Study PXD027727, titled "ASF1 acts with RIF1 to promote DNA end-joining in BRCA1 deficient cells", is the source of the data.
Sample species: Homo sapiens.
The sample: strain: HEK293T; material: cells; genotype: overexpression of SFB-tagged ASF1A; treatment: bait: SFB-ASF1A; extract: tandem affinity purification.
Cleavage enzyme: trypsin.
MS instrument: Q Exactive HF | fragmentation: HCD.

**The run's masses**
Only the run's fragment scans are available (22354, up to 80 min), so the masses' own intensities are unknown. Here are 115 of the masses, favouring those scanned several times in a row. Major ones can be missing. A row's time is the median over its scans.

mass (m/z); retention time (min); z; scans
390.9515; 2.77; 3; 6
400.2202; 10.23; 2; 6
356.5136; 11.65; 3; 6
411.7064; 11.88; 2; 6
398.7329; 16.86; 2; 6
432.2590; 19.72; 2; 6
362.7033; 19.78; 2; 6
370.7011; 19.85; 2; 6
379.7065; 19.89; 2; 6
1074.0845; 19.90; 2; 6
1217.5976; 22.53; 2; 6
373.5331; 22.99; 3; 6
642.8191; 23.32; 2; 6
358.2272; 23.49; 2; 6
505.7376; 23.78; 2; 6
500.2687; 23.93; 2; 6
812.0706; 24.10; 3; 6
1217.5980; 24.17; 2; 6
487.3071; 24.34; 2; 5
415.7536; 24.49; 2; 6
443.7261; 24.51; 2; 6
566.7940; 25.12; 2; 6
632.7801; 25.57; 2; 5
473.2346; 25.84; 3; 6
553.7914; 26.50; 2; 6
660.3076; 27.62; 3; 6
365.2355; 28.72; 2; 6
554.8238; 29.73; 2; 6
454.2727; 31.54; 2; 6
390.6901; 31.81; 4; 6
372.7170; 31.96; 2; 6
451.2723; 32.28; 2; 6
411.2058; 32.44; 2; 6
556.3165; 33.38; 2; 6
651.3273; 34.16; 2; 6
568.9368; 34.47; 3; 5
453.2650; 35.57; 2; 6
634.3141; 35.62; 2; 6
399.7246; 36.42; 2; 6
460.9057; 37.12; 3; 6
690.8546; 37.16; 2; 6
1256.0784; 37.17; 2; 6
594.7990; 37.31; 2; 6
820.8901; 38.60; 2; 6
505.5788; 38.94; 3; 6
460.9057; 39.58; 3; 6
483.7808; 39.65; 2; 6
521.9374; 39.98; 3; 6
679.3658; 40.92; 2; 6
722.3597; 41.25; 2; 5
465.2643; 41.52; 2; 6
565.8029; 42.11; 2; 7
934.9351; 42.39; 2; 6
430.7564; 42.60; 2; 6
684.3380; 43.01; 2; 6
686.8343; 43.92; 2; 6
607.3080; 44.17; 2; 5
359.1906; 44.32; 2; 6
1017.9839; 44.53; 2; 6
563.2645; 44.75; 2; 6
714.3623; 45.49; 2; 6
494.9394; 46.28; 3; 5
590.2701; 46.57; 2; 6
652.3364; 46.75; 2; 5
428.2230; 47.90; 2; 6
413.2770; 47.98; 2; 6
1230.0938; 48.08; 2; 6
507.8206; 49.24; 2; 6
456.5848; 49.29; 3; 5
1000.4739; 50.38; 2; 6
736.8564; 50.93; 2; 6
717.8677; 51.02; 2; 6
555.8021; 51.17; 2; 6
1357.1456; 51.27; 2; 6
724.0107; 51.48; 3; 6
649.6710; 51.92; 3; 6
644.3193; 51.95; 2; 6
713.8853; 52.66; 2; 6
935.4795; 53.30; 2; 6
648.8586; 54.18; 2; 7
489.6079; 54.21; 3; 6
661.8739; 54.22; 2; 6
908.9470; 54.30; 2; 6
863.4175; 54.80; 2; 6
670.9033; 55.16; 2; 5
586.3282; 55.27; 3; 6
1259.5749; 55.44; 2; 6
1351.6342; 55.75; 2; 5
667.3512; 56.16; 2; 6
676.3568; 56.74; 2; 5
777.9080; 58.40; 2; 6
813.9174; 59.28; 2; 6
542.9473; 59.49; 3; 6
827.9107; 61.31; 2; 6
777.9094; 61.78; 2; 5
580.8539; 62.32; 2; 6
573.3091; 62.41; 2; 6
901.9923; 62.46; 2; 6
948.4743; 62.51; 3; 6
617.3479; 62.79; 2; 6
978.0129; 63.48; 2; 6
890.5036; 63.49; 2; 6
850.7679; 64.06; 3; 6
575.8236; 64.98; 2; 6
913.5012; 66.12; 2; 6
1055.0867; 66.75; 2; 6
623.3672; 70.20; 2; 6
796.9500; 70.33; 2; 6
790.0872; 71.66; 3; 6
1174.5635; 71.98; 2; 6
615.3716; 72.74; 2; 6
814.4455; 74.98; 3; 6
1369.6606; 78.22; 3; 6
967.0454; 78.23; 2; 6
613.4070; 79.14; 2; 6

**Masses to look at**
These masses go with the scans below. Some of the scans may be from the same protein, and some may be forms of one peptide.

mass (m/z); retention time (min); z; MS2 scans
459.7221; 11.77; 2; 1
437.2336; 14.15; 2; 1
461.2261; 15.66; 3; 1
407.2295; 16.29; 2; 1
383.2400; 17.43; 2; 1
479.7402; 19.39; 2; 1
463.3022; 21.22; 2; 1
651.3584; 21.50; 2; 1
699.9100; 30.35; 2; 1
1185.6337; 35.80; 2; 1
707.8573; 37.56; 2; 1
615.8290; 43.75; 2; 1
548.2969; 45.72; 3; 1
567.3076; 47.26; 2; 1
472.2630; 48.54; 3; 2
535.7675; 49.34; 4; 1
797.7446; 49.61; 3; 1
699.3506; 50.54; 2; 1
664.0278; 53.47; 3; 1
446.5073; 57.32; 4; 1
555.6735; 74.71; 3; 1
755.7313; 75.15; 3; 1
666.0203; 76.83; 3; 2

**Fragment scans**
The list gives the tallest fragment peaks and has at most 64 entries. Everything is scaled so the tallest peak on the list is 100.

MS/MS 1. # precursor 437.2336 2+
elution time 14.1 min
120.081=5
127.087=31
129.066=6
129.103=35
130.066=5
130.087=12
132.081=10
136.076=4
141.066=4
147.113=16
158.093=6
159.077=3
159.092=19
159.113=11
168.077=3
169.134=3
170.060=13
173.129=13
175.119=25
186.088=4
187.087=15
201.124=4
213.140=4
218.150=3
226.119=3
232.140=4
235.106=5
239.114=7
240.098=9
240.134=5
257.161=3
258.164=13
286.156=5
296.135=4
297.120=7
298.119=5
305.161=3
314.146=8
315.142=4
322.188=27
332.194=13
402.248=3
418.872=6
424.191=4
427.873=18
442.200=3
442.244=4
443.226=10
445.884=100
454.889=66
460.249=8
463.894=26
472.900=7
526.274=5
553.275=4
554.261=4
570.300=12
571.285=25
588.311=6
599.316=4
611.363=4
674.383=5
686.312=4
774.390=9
Fragment matches: 147.113 [y1]; 332.194 [y3]; 460.249 [y4]; 588.311 [y5]; 774.390 [y6]; 286.156 [b2]; 129.103 [y1-H2O]; 130.087 [y1-NH3]; 257.161 [y2-H2O]; 442.244 [y4-H2O]; 443.226 [y4-NH3]; 571.285 [y5-NH3]; 258.164 [a2]; 159.092 [Imm-W]
First choice: VWQQGQK
Confidence in the match: high
From: Calcineurin-binding protein cabin-1 (CABIN1, Q9Y6J0)

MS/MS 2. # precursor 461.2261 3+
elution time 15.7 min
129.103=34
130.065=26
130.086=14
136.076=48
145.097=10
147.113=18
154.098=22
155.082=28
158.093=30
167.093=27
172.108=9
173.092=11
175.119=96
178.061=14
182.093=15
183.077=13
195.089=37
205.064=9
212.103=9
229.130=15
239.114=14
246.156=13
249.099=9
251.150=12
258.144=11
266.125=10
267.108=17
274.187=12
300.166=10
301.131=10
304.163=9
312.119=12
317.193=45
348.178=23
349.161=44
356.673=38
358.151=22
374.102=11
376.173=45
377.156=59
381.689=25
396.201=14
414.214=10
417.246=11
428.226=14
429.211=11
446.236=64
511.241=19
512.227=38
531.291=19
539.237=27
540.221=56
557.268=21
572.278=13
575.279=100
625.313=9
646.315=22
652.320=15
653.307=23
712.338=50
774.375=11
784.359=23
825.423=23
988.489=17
Fragment matches: 175.119 [y1]; 246.156 [y2]; 317.193 [y3]; 446.236 [y4]; 575.279 [y5]; 712.338 [y6]; 356.673 [y6^2]; 825.423 [y7]; 988.489 [y8]; 158.093 [y1-NH3]; 300.166 [y3-NH3]; 428.226 [y4-H2O]; 429.211 [y4-NH3]; 557.268 [y5-H2O]; 182.093 [b2-H2O]; 183.077 [b2-NH3]; 239.114 [b3-H2O]; 376.173 [b4-H2O]; 377.156 [b4-NH3]; 539.237 [b5-H2O]; 540.221 [b5-NH3]; 652.320 [b6-H2O]; 653.307 [b6-NH3]; 172.108 [a2]; 229.130 [a3]; 167.093 [internal-GH-CO]; 195.089 [internal-GH]; 249.099 [internal-HE-H2O]; 251.150 [internal-LH]; 266.125 [internal-AGH]; 267.108 [internal-HE]; 301.131 [internal-HY]; 358.151 [internal-GHY]; 414.214 [internal-HYL]; 136.076 [Imm-Y]
First choice: QAGHYLHEEAAR
Confidence in the match: high
From: Calcineurin-binding protein cabin-1 (CABIN1, Q9Y6J0)

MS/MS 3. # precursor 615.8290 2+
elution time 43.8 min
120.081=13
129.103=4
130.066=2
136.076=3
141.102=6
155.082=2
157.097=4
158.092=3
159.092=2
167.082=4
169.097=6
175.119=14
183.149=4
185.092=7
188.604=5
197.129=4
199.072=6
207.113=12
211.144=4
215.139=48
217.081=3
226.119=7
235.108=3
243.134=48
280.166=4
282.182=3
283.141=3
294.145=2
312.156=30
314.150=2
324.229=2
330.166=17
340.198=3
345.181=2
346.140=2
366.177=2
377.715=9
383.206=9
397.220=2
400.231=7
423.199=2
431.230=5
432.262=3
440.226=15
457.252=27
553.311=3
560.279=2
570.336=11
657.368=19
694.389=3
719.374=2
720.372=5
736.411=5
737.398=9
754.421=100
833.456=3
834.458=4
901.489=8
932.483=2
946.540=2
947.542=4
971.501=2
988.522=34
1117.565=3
Fragment matches: 175.119 [y1]; 400.231 [y3]; 457.252 [y4]; 570.336 [y5]; 657.368 [y6]; 754.421 [y7]; 377.715 [y7^2]; 901.489 [y8]; 988.522 [y9]; 1117.565 [y10]; 243.134 [b2]; 330.166 [b3]; 158.092 [y1-NH3]; 383.206 [y3-NH3]; 440.226 [y4-NH3]; 553.311 [y5-NH3]; 736.411 [y7-H2O]; 737.398 [y7-NH3]; 971.501 [y9-NH3]; 312.156 [b3-H2O]; 215.139 [a2]; 155.082 [internal-GP]; 157.097 [internal-PS-CO]; 167.082 [internal-PS-H2O]; 185.092 [internal-PS]; 199.072 [internal-ES-H2O]; 207.113 [internal-SF-CO]; 217.081 [internal-ES]; 226.119 [internal-PQ]; 235.108 [internal-SF]; 283.141 [internal-GPQ]; 120.081 [Imm-F]
First choice: LESFPSIGPQR
Confidence in the match: high
From: Calcineurin-binding protein cabin-1 (CABIN1, Q9Y6J0)

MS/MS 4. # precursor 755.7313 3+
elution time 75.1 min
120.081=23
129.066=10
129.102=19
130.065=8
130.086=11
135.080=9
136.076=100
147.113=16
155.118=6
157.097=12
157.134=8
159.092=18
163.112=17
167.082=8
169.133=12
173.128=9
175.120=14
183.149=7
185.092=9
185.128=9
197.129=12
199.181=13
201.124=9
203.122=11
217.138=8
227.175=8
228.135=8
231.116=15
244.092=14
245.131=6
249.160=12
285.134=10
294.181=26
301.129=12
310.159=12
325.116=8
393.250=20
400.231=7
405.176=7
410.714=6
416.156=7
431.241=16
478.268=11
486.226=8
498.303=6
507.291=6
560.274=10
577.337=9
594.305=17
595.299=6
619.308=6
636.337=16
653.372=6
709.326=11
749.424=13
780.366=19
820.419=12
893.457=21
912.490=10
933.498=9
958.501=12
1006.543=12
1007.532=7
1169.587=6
Fragment matches: 147.113 [y1]; 294.181 [y2]; 431.241 [y3]; 594.305 [y4]; 709.326 [y5]; 780.366 [y6]; 893.457 [y7]; 1006.543 [y8]; 1169.587 [y9]; 185.092 [b2]; 478.268 [b5]; 577.337 [b6]; 820.419 [b8]; 933.498 [b9]; 129.102 [y1-H2O]; 130.086 [y1-NH3]; 167.082 [b2-H2O]; 157.097 [a2]; 157.134 [internal-LA-CO]; 169.133 [internal-PV-CO]; 185.128 [internal-LA]; 197.129 [internal-PV]; 199.181 [internal-LL-CO]; 227.175 [internal-LL]; 244.092 [internal-NE]; 285.134 [internal-HF]; 301.129 [internal-YH]; 393.250 [internal-PPVV]; 416.156 [internal-DYH]; 507.291 [internal-PPVVN]; 636.337 [internal-PPVVNE]; 120.081 [Imm-F]; 136.076 [Imm-Y]
First choice: PSPPVVNELYYLLADYHFK
Confidence in the match: fairly high
From: Calcineurin-binding protein cabin-1 (CABIN1, Q9Y6J0)

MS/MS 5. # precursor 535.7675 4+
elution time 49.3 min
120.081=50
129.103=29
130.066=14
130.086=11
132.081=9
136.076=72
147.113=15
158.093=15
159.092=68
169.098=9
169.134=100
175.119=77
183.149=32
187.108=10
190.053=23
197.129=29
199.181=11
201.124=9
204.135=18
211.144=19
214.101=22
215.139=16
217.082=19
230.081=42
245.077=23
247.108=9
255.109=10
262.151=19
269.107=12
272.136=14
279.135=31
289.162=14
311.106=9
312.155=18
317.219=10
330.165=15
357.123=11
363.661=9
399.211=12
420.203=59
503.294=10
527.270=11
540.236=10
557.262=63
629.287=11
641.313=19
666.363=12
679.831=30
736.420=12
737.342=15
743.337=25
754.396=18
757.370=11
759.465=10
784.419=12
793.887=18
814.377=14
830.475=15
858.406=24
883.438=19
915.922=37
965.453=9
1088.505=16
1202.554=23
Fragment matches: 175.119 [y1]; 289.162 [y2]; 420.203 [y3]; 557.262 [y4]; 279.135 [y4^2]; 743.337 [y5]; 814.377 [y6]; 1202.554 [y10]; 679.831 [y11^2]; 737.342 [y12^2]; 793.887 [y13^2]; 858.406 [y14^2]; 915.922 [y15^2]; 965.453 [y16^2]; 211.144 [b2]; 158.093 [y1-NH3]; 540.236 [y4-NH3]; 363.661 [y5-NH3^2]; 183.149 [a2]; 169.134 [internal-PV-CO]; 197.129 [internal-PV]; 217.082 [internal-DE-CO]; 245.077 [internal-DE]; 269.107 [internal-HM]; 272.136 [internal-DR]; 312.155 [internal-PVD]; 120.081 [Imm-F]; 159.092 [Imm-W]
First choice: IPVDEIDRPGSFAWHMNR
Confidence in the match: high
From: Calcineurin-binding protein cabin-1 (CABIN1, Q9Y6J0)

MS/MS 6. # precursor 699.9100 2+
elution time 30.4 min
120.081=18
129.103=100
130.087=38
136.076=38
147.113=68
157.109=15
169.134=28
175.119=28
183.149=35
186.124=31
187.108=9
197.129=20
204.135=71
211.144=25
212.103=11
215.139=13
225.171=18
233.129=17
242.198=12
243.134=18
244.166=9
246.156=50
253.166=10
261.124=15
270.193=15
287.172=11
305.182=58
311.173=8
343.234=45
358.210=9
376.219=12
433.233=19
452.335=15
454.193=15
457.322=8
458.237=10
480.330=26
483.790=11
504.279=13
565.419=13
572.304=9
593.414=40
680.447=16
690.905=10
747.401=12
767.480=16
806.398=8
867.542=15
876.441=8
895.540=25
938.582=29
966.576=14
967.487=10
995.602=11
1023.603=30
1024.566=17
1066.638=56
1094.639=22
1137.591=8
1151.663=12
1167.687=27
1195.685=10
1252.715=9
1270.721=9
Fragment matches: 147.113 [y1]; 204.135 [y2]; 305.182 [y3]; 376.219 [y4]; 504.279 [y6]; 806.398 [y9]; 270.193 [b2]; 480.330 [b4]; 593.414 [b5]; 680.447 [b6]; 767.480 [b7]; 895.540 [b8]; 966.576 [b9]; 483.790 [b9^2]; 1023.603 [b10]; 1094.639 [b11]; 1195.685 [b12]; 1252.715 [b13]; 129.103 [y1-H2O]; 130.087 [y1-NH3]; 186.124 [y2-H2O]; 187.108 [y2-NH3]; 287.172 [y3-H2O]; 358.210 [y4-H2O]; 253.166 [b2-NH3]; 242.198 [a2]; 452.335 [a4]; 565.419 [a5]; 867.542 [a8]; 938.582 [a9]; 995.602 [a10]; 1066.638 [a11]; 1167.687 [a12]; 690.905 [precursor-H2O^2]; 183.149 [internal-LP-CO]; 211.144 [internal-LP]
First choice: RLPILSSQAGATGK
Confidence in the match: high
From: Calcineurin-binding protein cabin-1 (CABIN1, Q9Y6J0)

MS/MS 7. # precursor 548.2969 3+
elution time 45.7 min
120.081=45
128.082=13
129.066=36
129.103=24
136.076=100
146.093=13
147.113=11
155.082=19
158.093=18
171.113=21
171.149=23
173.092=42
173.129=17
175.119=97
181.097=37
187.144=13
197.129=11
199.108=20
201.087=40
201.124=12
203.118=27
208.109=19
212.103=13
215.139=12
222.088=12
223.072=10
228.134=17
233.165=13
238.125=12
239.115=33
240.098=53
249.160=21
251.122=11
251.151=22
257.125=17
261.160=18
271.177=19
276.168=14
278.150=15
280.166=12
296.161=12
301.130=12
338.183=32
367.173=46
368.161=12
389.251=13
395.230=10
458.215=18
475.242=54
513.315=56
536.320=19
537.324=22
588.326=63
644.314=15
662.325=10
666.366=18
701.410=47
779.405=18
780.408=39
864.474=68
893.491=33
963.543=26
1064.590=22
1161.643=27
Fragment matches: 175.119 [y1]; 338.183 [y2]; 475.242 [y3]; 238.125 [y3^2]; 588.326 [y4]; 701.410 [y5]; 864.474 [y6]; 963.543 [y7]; 1064.590 [y8]; 1161.643 [y9]; 257.125 [b2]; 779.405 [b7]; 158.093 [y1-NH3]; 458.215 [y3-NH3]; 239.115 [b2-H2O]; 240.098 [b2-NH3]; 367.173 [b3-H2O]; 368.161 [b3-NH3]; 662.325 [b6-H2O]; 171.113 [internal-PT-CO]; 173.129 [internal-TV-CO]; 181.097 [internal-PT-H2O]; 199.108 [internal-PT]; 201.124 [internal-TV]; 251.151 [internal-LH]; 278.150 [internal-PPT-H2O]; 296.161 [internal-PPT]; 301.130 [internal-HY]; 395.230 [internal-PPTV]; 136.076 [Imm-Y]
First choice: QQQPPTVYLLHYR
Confidence in the match: high
From: Calcineurin-binding protein cabin-1 (CABIN1, Q9Y6J0)

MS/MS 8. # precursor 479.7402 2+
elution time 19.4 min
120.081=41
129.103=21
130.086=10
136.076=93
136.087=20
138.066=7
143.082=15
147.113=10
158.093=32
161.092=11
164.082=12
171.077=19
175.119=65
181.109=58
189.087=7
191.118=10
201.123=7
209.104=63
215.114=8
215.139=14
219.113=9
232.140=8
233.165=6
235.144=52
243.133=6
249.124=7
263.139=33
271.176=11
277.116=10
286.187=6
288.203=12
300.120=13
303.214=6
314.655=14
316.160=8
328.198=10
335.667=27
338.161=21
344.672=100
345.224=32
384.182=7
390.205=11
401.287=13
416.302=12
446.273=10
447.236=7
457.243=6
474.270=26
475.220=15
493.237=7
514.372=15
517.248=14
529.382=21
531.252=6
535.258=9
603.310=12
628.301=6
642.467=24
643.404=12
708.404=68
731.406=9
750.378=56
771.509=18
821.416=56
Fragment matches: 175.119 [y1]; 288.203 [y2]; 345.224 [y3]; 474.270 [y4]; 603.310 [y5]; 750.378 [y6]; 821.416 [y7]; 209.104 [b2]; 158.093 [y1-NH3]; 271.176 [y2-NH3]; 328.198 [y3-NH3]; 457.243 [y4-NH3]; 338.161 [b3-H2O]; 181.109 [a2]; 120.081 [Imm-F]
First choice: HAFEEGLR
Confidence in the match: high
From: Calcineurin-binding protein cabin-1 (CABIN1, Q9Y6J0)

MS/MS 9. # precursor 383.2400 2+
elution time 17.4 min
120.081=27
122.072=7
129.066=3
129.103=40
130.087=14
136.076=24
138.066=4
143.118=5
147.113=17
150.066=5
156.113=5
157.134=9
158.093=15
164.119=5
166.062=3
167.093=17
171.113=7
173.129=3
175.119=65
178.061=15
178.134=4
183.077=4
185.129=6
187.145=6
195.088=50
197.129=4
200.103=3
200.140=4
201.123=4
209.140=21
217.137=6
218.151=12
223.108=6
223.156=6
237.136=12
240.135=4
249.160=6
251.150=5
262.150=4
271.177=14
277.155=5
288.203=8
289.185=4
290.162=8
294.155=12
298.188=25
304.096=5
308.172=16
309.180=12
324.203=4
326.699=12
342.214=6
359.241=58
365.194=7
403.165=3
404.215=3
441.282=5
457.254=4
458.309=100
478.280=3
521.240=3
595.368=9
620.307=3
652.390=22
Fragment matches: 175.119 [y1]; 288.203 [y2]; 359.241 [y3]; 458.309 [y4]; 595.368 [y5]; 298.188 [y5^2]; 652.390 [y6]; 326.699 [y6^2]; 171.113 [b2]; 308.172 [b3]; 478.280 [b5]; 158.093 [y1-NH3]; 271.177 [y2-NH3]; 342.214 [y3-NH3]; 441.282 [y4-NH3]; 290.162 [b3-H2O]; 143.118 [a2]; 157.134 [internal-AL-CO]; 167.093 [internal-GH-CO]; 185.129 [internal-AL]; 195.088 [internal-GH]; 209.140 [internal-HV-CO]; 237.136 [internal-HV]; 294.155 [internal-GHV]; 365.194 [internal-GHVA]
First choice: IGHVALR
Confidence in the match: fairly high
From: Calcineurin-binding protein cabin-1 (CABIN1, Q9Y6J0) (or a close relative)

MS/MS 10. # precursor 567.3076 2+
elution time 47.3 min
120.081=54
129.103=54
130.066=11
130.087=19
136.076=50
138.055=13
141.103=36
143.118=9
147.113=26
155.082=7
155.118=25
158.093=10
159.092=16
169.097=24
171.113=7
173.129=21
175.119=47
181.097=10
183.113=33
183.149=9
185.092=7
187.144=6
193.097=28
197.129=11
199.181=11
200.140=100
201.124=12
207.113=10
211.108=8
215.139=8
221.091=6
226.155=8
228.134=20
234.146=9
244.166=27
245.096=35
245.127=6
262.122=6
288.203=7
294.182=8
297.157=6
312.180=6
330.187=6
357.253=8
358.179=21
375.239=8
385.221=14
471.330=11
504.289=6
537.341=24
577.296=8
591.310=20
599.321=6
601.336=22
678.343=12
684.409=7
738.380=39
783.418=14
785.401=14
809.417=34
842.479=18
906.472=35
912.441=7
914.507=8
Fragment matches: 147.113 [y1]; 244.166 [y2]; 357.253 [y3]; 504.289 [y4]; 601.336 [y5]; 906.472 [y8]; 228.134 [b2]; 129.103 [y1-H2O]; 130.087 [y1-NH3]; 226.155 [y2-H2O]; 537.341 [y5-CH4SO]; 684.409 [y6-CH4SO]; 842.479 [y8-CH4SO]; 211.108 [b2-NH3]; 297.157 [b3-H2O]; 200.140 [a2]; 358.179 [internal-PM[+15.9949]L]; 120.081 [Imm-F]
First choice: NISAFPM[+15.9949]LPK
Confidence in the match: medium
From: Nuclear receptor coactivator 3 (NCOA3, Q9Y6Q9), if the peptide is right

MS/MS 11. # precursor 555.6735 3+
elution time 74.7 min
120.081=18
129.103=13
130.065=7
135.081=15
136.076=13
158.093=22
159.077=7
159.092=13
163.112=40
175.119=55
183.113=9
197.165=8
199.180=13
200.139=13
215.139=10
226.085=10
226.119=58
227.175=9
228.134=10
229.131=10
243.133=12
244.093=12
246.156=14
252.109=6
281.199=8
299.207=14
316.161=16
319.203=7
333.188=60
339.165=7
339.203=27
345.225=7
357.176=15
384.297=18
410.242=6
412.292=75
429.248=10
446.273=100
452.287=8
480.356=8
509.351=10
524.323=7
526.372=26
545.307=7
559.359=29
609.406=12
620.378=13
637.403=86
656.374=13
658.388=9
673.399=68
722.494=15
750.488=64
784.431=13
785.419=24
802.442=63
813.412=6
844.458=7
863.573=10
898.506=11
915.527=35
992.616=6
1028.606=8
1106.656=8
Fragment matches: 175.119 [y1]; 246.156 [y2]; 333.188 [y3]; 446.273 [y4]; 559.359 [y5]; 673.399 [y6]; 802.442 [y7]; 915.527 [y8]; 1028.606 [y9]; 299.207 [b3]; 412.292 [b4]; 637.403 [b6]; 319.203 [b6^2]; 750.488 [b7]; 863.573 [b8]; 992.616 [b9]; 1106.656 [b10]; 158.093 [y1-NH3]; 229.131 [y2-NH3]; 316.161 [y3-NH3]; 429.248 [y4-NH3]; 656.374 [y6-NH3]; 784.431 [y7-H2O]; 785.419 [y7-NH3]; 898.506 [y8-NH3]; 281.199 [b3-H2O]; 620.378 [b6-NH3]; 384.297 [a4]; 609.406 [a6]; 722.494 [a7]; 159.077 [internal-SA]; 199.180 [internal-LL-CO]; 200.139 [internal-NL-CO]; 215.139 [internal-LE-CO]; 226.085 [internal-EN-H2O]; 226.119 [internal-PQ]; 227.175 [internal-LL]; 228.134 [internal-NL]; 243.133 [internal-LE]; 244.093 [internal-EN]; 339.165 [internal-LEN-H2O]; 339.203 [internal-LPQ]; 357.176 [internal-LEN]; 452.287 [internal-LLPQ]
First choice: KGLLPQILENLLSAR
Confidence in the match: high
From: DNA polymerase delta catalytic subunit (POLD1, P28340)

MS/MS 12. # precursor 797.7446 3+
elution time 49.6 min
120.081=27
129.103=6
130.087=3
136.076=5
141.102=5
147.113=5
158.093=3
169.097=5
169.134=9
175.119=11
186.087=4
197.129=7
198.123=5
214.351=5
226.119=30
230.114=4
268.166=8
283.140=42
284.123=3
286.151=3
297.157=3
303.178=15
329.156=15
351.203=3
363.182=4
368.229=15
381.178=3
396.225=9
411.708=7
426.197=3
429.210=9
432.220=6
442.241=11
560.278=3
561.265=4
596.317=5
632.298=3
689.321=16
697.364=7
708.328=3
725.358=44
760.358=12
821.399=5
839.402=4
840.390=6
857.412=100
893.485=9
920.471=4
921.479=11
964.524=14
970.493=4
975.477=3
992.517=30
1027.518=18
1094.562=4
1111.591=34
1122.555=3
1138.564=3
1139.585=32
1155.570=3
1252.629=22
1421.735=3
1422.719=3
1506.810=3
Fragment matches: 175.119 [y1]; 303.178 [y2]; 432.220 [y3]; 561.265 [y4]; 632.298 [y5]; 689.321 [y6]; 760.358 [y7]; 857.412 [y8]; 429.210 [y8^2]; 970.493 [y9]; 1027.518 [y10]; 1155.570 [y11]; 1252.629 [y12]; 329.156 [b3]; 442.241 [b4]; 596.317 [b6]; 725.358 [b7]; 363.182 [b7^2]; 411.708 [b8^2]; 921.479 [b9]; 992.517 [b10]; 1139.585 [b11]; 158.093 [y1-NH3]; 286.151 [y2-NH3]; 839.402 [y8-H2O]; 840.390 [y8-NH3]; 708.328 [b7-NH3]; 1122.555 [b11-NH3]; 697.364 [a7]; 893.485 [a9]; 964.524 [a10]; 1111.591 [a11]; 141.102 [internal-PA-CO]; 169.097 [internal-PA]; 169.134 [internal-PV-CO]; 186.087 [internal-QG]; 197.129 [internal-PV]; 198.123 [internal-PQ-CO]; 226.119 [internal-PQ]; 268.166 [internal-LPG]; 283.140 [internal-PQG]; 284.123 [internal-PGE]; 297.157 [internal-PAGA]; 381.178 [internal-PGEP]; 396.225 [internal-PQGL]; 426.197 [internal-PAGAE]; 120.081 [Imm-F]
First choice: RGDLPGEPVAFPQGLPAGAEEQR
Confidence in the match: high
From: Calcineurin-binding protein cabin-1 (CABIN1, Q9Y6J0)

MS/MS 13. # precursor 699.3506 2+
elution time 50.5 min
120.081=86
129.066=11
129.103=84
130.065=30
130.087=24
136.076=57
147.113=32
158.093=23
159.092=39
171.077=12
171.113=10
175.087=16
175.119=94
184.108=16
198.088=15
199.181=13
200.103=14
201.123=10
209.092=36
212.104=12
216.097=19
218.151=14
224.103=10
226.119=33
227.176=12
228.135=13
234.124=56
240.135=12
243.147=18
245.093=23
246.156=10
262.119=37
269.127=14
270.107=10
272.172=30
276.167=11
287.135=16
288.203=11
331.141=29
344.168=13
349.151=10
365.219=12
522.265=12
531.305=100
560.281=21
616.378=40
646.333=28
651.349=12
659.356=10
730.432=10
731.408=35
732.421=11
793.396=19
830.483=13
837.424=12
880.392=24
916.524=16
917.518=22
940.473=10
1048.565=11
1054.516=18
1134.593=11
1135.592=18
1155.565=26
Fragment matches: 175.119 [y1]; 531.305 [y4]; 646.333 [y5]; 793.396 [y6]; 940.473 [y7]; 1054.516 [y8]; 1155.565 [y9]; 243.147 [b2]; 158.093 [y1-NH3]; 344.168 [y2-NH3]; 226.119 [b2-NH3]; 120.081 [Imm-F]; 159.092 [Imm-W]
First choice: NKTNFFN[+0.9840]GIWR
Confidence in the match: high
From: Calcineurin-binding protein cabin-1 (CABIN1, Q9Y6J0)

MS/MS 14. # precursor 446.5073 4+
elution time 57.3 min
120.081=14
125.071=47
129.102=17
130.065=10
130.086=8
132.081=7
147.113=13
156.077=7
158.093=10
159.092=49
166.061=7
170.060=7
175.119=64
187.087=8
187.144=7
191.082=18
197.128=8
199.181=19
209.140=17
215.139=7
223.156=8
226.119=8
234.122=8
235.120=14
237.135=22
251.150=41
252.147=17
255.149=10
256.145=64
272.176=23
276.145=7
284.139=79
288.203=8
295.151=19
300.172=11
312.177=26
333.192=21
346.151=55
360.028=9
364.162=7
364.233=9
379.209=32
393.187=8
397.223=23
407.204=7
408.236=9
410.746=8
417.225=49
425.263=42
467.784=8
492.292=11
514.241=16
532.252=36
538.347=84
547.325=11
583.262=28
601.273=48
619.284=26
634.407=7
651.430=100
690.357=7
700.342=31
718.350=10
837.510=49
Fragment matches: 175.119 [y1]; 312.177 [y2]; 425.263 [y3]; 538.347 [y4]; 651.430 [y5]; 837.510 [y6]; 467.784 [y7^2]; 364.162 [b3]; 158.093 [y1-NH3]; 295.151 [y2-NH3]; 408.236 [y3-NH3]; 634.407 [y5-NH3]; 410.746 [y6-NH3^2]; 346.151 [b3-H2O]; 532.252 [b5-H2O]; 619.284 [b6-H2O]; 718.350 [b7-H2O]; 209.140 [internal-HV-CO]; 223.156 [internal-LH-CO]; 235.120 [internal-PH]; 237.135 [internal-HV]; 251.150 [internal-LH]; 256.145 [internal-PW-CO]; 272.176 [internal-WI-CO]; 284.139 [internal-PW]; 300.172 [internal-WI]; 364.233 [internal-ILH]; 397.223 [internal-LPW]; 159.092 [Imm-W]
First choice: EPHVSSVLPWIILHR
Confidence in the match: high
From: Calcineurin-binding protein cabin-1 (CABIN1, Q9Y6J0)

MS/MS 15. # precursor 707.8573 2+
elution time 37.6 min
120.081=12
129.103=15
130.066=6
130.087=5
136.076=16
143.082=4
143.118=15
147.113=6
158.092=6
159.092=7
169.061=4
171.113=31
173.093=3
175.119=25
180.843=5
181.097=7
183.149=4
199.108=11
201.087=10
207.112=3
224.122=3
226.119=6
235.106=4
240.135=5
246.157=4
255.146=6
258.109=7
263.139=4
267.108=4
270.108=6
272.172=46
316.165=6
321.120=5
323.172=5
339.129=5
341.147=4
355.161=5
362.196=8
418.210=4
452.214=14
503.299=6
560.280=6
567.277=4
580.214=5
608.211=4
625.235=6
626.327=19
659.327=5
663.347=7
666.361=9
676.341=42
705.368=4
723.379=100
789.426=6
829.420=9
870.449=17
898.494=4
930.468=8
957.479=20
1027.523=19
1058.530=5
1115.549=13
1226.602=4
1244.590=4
Fragment matches: 175.119 [y1]; 272.172 [y2]; 626.327 [y5]; 723.379 [y6]; 362.196 [y6^2]; 870.449 [y7]; 957.479 [y8]; 1058.530 [y9]; 1115.549 [y10]; 1244.590 [y11]; 171.113 [b2]; 158.092 [y1-NH3]; 255.146 [y2-NH3]; 705.368 [y6-H2O]; 143.118 [a2]; 173.093 [internal-AE-CO]; 201.087 [internal-AE]; 207.112 [internal-SF-CO]; 226.119 [internal-PQ]; 235.106 [internal-SF]; 258.109 [internal-QE]; 323.172 [internal-PPQ]; 355.161 [internal-PQE]; 452.214 [internal-PPQE]; 120.081 [Imm-F]
First choice: VAEGTSFPPQEPR
Confidence in the match: high
From: Calcineurin-binding protein cabin-1 (CABIN1, Q9Y6J0)

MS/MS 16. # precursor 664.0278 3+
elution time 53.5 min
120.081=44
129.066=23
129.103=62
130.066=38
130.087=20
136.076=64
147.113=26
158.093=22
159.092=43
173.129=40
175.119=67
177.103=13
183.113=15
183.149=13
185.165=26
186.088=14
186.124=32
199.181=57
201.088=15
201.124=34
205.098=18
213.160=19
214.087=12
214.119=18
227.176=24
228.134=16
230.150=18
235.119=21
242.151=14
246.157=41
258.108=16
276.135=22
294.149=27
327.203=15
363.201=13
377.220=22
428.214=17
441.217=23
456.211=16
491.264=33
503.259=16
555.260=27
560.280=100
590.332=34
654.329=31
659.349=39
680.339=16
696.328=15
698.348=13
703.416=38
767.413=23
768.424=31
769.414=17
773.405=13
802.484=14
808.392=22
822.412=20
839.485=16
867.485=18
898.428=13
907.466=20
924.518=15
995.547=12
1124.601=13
Fragment matches: 147.113 [y1]; 294.149 [y2]; 441.217 [y3]; 555.260 [y4]; 654.329 [y5]; 767.413 [y6]; 227.176 [b2]; 768.424 [b8]; 924.518 [b10]; 995.547 [b11]; 1124.601 [b12]; 129.103 [y1-H2O]; 130.087 [y1-NH3]; 230.150 [y2-CH4SO]; 377.220 [y3-CH4SO]; 491.264 [y4-CH4SO]; 590.332 [y5-CH4SO]; 703.416 [y6-CH4SO]; 802.484 [y7-CH4SO]; 199.181 [a2]; 214.119 [internal-GVG]; 228.134 [internal-VGA]; 258.108 [internal-GAE]; 327.203 [internal-LVN]; 428.214 [internal-KPDS]; 456.211 [internal-PDSGV]; 120.081 [Imm-F]
First choice: LLGKPDSGVGAEVLVNFM[+15.9949]K
Confidence in the match: high
From: Calcineurin-binding protein cabin-1 (CABIN1, Q9Y6J0)

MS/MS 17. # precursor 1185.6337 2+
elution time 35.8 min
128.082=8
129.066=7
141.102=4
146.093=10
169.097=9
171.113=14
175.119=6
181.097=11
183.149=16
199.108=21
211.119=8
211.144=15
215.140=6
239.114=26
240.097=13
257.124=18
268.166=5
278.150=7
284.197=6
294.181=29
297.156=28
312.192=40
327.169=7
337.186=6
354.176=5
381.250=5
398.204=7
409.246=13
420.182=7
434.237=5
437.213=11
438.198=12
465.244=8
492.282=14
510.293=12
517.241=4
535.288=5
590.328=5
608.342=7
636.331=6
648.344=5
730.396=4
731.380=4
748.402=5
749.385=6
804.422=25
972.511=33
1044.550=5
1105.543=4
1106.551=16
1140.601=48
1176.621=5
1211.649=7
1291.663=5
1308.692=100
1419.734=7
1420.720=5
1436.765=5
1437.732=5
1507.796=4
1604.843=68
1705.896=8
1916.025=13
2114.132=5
Fragment matches: 175.119 [y1]; 434.237 [y4]; 535.288 [y5]; 636.331 [y6]; 804.422 [y8]; 972.511 [y10]; 1140.601 [y12]; 1211.649 [y13]; 1308.692 [y14]; 1436.765 [y15]; 1507.796 [y16]; 1604.843 [y17]; 1705.896 [y18]; 1916.025 [y20]; 2114.132 [y22]; 257.124 [b2]; 354.176 [b3]; 1291.663 [y14-NH3]; 1419.734 [y15-NH3]; 239.114 [b2-H2O]; 240.097 [b2-NH3]; 437.213 [b4-H2O]; 438.198 [b4-NH3]; 648.344 [b6-NH3]; 748.402 [b7-H2O]; 749.385 [b7-NH3]; 1044.550 [b10-H2O]; 1176.621 [precursor-H2O^2]; 141.102 [internal-PA-CO]; 169.097 [internal-PA]; 171.113 [internal-PT-CO]; 181.097 [internal-PT-H2O]; 183.149 [internal-PL-CO]; 199.108 [internal-PT]; 211.144 [internal-PL]; 215.140 [internal-LT]; 294.181 [internal-TPL-H2O]; 297.156 [internal-PAQ]; 312.192 [internal-TPL]; 327.169 [internal-QPT]; 337.186 [internal-PAPA]; 398.204 [internal-TPAQ]; 409.246 [internal-PTPL]; 465.244 [internal-PAQPA]; 510.293 [internal-PTPLT]; 608.342 [internal-PLTPAQ]
First choice: QQPTPLTPAQPAPAPAPATTTGTR
Confidence in the match: high
From: Calcineurin-binding protein cabin-1 (CABIN1, Q9Y6J0)

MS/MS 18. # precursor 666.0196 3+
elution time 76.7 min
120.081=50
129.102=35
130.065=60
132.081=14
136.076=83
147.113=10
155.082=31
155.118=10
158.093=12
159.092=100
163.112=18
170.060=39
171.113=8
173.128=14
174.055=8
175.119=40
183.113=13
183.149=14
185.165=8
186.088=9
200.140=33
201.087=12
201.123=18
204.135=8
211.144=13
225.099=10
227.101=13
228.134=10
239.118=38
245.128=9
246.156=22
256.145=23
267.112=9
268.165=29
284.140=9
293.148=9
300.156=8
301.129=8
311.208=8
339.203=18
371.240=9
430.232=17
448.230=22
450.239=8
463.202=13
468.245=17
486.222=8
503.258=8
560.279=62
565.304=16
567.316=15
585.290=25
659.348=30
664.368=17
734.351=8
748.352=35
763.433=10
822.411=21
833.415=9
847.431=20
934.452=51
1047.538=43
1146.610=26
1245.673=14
Fragment matches: 175.119 [y1]; 448.230 [y3]; 585.290 [y4]; 293.148 [y4^2]; 748.352 [y5]; 934.452 [y7]; 1047.538 [y8]; 1146.610 [y9]; 1245.673 [y10]; 284.140 [b2]; 158.093 [y1-NH3]; 256.145 [a2]; 268.165 [internal-PGL]; 300.156 [internal-AEV]; 339.203 [internal-PGLA]; 468.245 [internal-PGLAE]; 567.316 [internal-PGLAEV]; 136.076 [Imm-Y]; 159.092 [Imm-W]
First choice: WPPGLAEVVLSVYHSWR
Confidence in the match: high
From: Calcineurin-binding protein cabin-1 (CABIN1, Q9Y6J0)

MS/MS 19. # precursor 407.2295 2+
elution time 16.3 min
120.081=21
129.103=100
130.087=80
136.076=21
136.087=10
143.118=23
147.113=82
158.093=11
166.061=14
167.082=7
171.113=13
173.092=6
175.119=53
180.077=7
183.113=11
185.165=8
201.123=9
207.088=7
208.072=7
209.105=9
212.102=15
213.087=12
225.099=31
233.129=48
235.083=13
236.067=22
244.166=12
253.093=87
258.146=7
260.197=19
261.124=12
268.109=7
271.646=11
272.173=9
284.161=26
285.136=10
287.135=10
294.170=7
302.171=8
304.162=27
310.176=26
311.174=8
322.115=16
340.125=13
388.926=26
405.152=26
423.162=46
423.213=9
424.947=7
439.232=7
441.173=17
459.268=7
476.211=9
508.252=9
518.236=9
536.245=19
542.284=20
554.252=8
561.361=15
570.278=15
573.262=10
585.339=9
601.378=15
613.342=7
Fragment matches: 147.113 [y1]; 260.197 [y2]; 561.361 [y5]; 253.093 [b2]; 340.125 [b3]; 441.173 [b4]; 554.252 [b5]; 129.103 [y1-H2O]; 130.087 [y1-NH3]; 235.083 [b2-H2O]; 322.115 [b3-H2O]; 423.162 [b4-H2O]; 536.245 [b5-H2O]; 225.099 [a2]; 284.161 [internal-STL-H2O]; 302.171 [internal-STL]; 439.232 [internal-HSTL]
First choice: DHSTLLK
Confidence in the match: high
From: Calcineurin-binding protein cabin-1 (CABIN1, Q9Y6J0)

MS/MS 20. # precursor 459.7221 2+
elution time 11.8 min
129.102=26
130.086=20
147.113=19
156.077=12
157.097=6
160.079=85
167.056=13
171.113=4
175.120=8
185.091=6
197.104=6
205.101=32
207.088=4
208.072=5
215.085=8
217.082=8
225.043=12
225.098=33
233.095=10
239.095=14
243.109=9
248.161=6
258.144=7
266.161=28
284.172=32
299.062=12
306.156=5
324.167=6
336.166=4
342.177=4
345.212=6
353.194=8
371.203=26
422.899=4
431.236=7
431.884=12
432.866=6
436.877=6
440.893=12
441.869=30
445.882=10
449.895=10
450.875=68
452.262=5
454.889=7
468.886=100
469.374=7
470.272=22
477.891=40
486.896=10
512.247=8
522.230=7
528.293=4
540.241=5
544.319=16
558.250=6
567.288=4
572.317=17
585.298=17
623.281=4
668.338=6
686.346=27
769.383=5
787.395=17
Fragment matches: 147.113 [y1]; 284.172 [y2]; 371.203 [y3]; 470.272 [y4]; 585.298 [y5]; 686.346 [y6]; 787.395 [y7]; 233.095 [b2]; 129.102 [y1-H2O]; 130.086 [y1-NH3]; 266.161 [y2-H2O]; 353.194 [y3-H2O]; 452.262 [y4-H2O]; 567.288 [y5-H2O]; 668.338 [y6-H2O]; 769.383 [y7-H2O]; 215.085 [b2-H2O]; 205.101 [a2]; 306.156 [internal-VSH-H2O]; 324.167 [internal-VSH]
First choice: MTTDVSHK
Confidence in the match: high
From: Calcineurin-binding protein cabin-1 (CABIN1, Q9Y6J0)

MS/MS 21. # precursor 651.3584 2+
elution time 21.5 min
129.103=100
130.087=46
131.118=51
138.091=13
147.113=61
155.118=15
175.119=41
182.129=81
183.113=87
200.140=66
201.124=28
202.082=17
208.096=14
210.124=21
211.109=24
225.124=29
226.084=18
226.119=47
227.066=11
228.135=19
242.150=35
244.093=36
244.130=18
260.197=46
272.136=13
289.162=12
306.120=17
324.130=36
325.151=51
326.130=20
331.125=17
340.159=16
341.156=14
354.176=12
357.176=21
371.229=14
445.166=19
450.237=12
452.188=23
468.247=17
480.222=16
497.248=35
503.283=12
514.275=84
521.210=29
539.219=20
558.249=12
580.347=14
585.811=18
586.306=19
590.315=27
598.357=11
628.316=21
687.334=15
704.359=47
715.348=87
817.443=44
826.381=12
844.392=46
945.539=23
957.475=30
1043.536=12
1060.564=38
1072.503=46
Fragment matches: 147.113 [y1]; 260.197 [y2]; 503.283 [y4]; 590.315 [y5]; 704.359 [y6]; 817.443 [y7]; 945.539 [y8]; 1060.564 [y9]; 242.150 [b2]; 357.176 [b3]; 598.357 [b5]; 129.103 [y1-H2O]; 130.087 [y1-NH3]; 371.229 [y3-H2O]; 687.334 [y6-NH3]; 1043.536 [y9-NH3]; 585.811 [y10-H2O^2]; 586.306 [y10-NH3^2]; 225.124 [b2-NH3]; 468.247 [b4-NH3]; 580.347 [b5-H2O]; 331.125 [internal-SNE]; 445.166 [internal-NSNE]
First choice: IQDKLNSNELK
Confidence in the match: high
From: Calcineurin-binding protein cabin-1 (CABIN1, Q9Y6J0)
Another precursor seems to contribute: QVDLESNPQNR (2+), giving 175.119 [y1]; 228.135 [b2]; 289.162 [y2]; 514.275 [y4]; 628.316 [y5]; 715.348 [y6]; 844.392 [y7]; 957.475 [y8]; 1072.503 [y9]

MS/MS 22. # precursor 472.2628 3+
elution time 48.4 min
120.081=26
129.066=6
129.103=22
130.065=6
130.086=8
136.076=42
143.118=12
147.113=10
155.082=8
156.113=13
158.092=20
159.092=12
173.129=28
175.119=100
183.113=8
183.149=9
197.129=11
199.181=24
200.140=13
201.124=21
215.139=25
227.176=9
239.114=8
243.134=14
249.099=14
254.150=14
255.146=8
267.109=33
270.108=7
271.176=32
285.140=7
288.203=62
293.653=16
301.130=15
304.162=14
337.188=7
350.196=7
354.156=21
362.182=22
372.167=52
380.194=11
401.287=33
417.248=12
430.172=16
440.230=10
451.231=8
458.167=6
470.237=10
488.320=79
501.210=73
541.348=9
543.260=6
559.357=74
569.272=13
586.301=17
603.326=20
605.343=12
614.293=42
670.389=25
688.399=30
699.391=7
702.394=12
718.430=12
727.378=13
Fragment matches: 175.119 [y1]; 288.203 [y2]; 401.287 [y3]; 488.320 [y4]; 559.357 [y5]; 688.399 [y6]; 372.167 [b3]; 501.210 [b4]; 614.293 [b5]; 727.378 [b6]; 158.092 [y1-NH3]; 271.176 [y2-NH3]; 541.348 [y5-H2O]; 670.389 [y6-H2O]; 354.156 [b3-H2O]; 586.301 [a5]; 173.129 [internal-SL-CO]; 183.113 [internal-SL-H2O]; 199.181 [internal-LL-CO]; 201.124 [internal-SL]; 215.139 [internal-EL-CO]; 227.176 [internal-LL]; 239.114 [internal-HE-CO]; 243.134 [internal-EL]; 249.099 [internal-HE-H2O]; 267.109 [internal-HE]; 301.130 [internal-YH]; 362.182 [internal-HEL-H2O]; 380.194 [internal-HEL]; 430.172 [internal-YHE]; 543.260 [internal-YHEL]; 136.076 [Imm-Y]
First choice: AYHELLEASLLR
Confidence in the match: high
From: Calcineurin-binding protein cabin-1 (CABIN1, Q9Y6J0)

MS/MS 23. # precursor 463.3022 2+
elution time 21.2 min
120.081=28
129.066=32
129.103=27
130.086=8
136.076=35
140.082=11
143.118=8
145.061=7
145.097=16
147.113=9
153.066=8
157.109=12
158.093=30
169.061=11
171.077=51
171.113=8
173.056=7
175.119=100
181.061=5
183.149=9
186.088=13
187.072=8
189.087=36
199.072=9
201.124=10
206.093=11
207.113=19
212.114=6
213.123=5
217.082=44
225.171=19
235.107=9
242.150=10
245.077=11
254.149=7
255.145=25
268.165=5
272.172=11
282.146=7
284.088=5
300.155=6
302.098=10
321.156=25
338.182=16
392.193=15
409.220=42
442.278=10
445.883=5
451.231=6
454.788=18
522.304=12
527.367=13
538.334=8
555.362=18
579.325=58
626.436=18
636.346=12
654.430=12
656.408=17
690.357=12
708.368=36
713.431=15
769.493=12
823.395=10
Fragment matches: 175.119 [y1]; 272.172 [y2]; 656.408 [y6]; 769.493 [y7]; 442.278 [b4]; 555.362 [b5]; 654.430 [b6]; 157.109 [y1-H2O]; 158.093 [y1-NH3]; 255.145 [y2-NH3]; 538.334 [b5-NH3]; 527.367 [a5]; 626.436 [a6]; 454.788 [precursor-NH3^2]
First choice: RIATIVPR
Confidence in the match: high
From: Calcineurin-binding protein cabin-1 (CABIN1, Q9Y6J0)

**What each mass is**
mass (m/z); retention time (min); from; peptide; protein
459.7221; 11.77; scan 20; MTTDVSHK; CABIN1
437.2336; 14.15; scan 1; VWQQGQK; CABIN1
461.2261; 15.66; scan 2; QAGHYLHEEAAR; CABIN1
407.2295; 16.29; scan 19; DHSTLLK; CABIN1
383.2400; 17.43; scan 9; IGHVALR; CABIN1 (or a close relative)
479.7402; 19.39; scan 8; HAFEEGLR; CABIN1
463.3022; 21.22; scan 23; RIATIVPR; CABIN1
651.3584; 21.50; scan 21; IQDKLNSNELK; CABIN1
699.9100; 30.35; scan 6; RLPILSSQAGATGK; CABIN1
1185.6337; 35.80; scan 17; QQPTPLTPAQPAPAPAPATTTGTR; CABIN1
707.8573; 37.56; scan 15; VAEGTSFPPQEPR; CABIN1
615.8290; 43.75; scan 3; LESFPSIGPQR; CABIN1
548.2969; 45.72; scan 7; QQQPPTVYLLHYR; CABIN1
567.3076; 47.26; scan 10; NISAFPM[+15.9949]LPK (uncertain); NCOA3, if the peptide is right
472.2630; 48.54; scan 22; AYHELLEASLLR; CABIN1
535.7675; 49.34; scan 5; IPVDEIDRPGSFAWHMNR; CABIN1
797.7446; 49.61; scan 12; RGDLPGEPVAFPQGLPAGAEEQR; CABIN1
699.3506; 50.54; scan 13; NKTNFFN[+0.9840]GIWR; CABIN1
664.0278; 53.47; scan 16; LLGKPDSGVGAEVLVNFM[+15.9949]K; CABIN1
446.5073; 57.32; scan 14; EPHVSSVLPWIILHR; CABIN1
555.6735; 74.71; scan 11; KGLLPQILENLLSAR; POLD1
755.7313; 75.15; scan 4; PSPPVVNELYYLLADYHFK; CABIN1
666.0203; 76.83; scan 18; WPPGLAEVVLSVYHSWR; CABIN1

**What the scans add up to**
- Scans 1, 2, 3, 4, 5, 6, 7, 8, 9, 12, 13, 14, 15, 16, 17, 18, 19, 20, 21, 22 and 23: 21 peptides of Calcineurin-binding protein cabin-1 (CABIN1, Q9Y6J0). These scans cover residues 58-69, 130-136, 145-152, 445-455, 503-519, 839-853, 1011-1018, 1049-1067, 1103-1113, 1219-1243, 1274-1292, 1411-1424, 1483-1505, 1576-1604, 1618-1624, 1686-1693, 1808-1831, 1866-1872 and 2021-2033 of its 2220 residues. 1 of the peptides could also come from a close relative.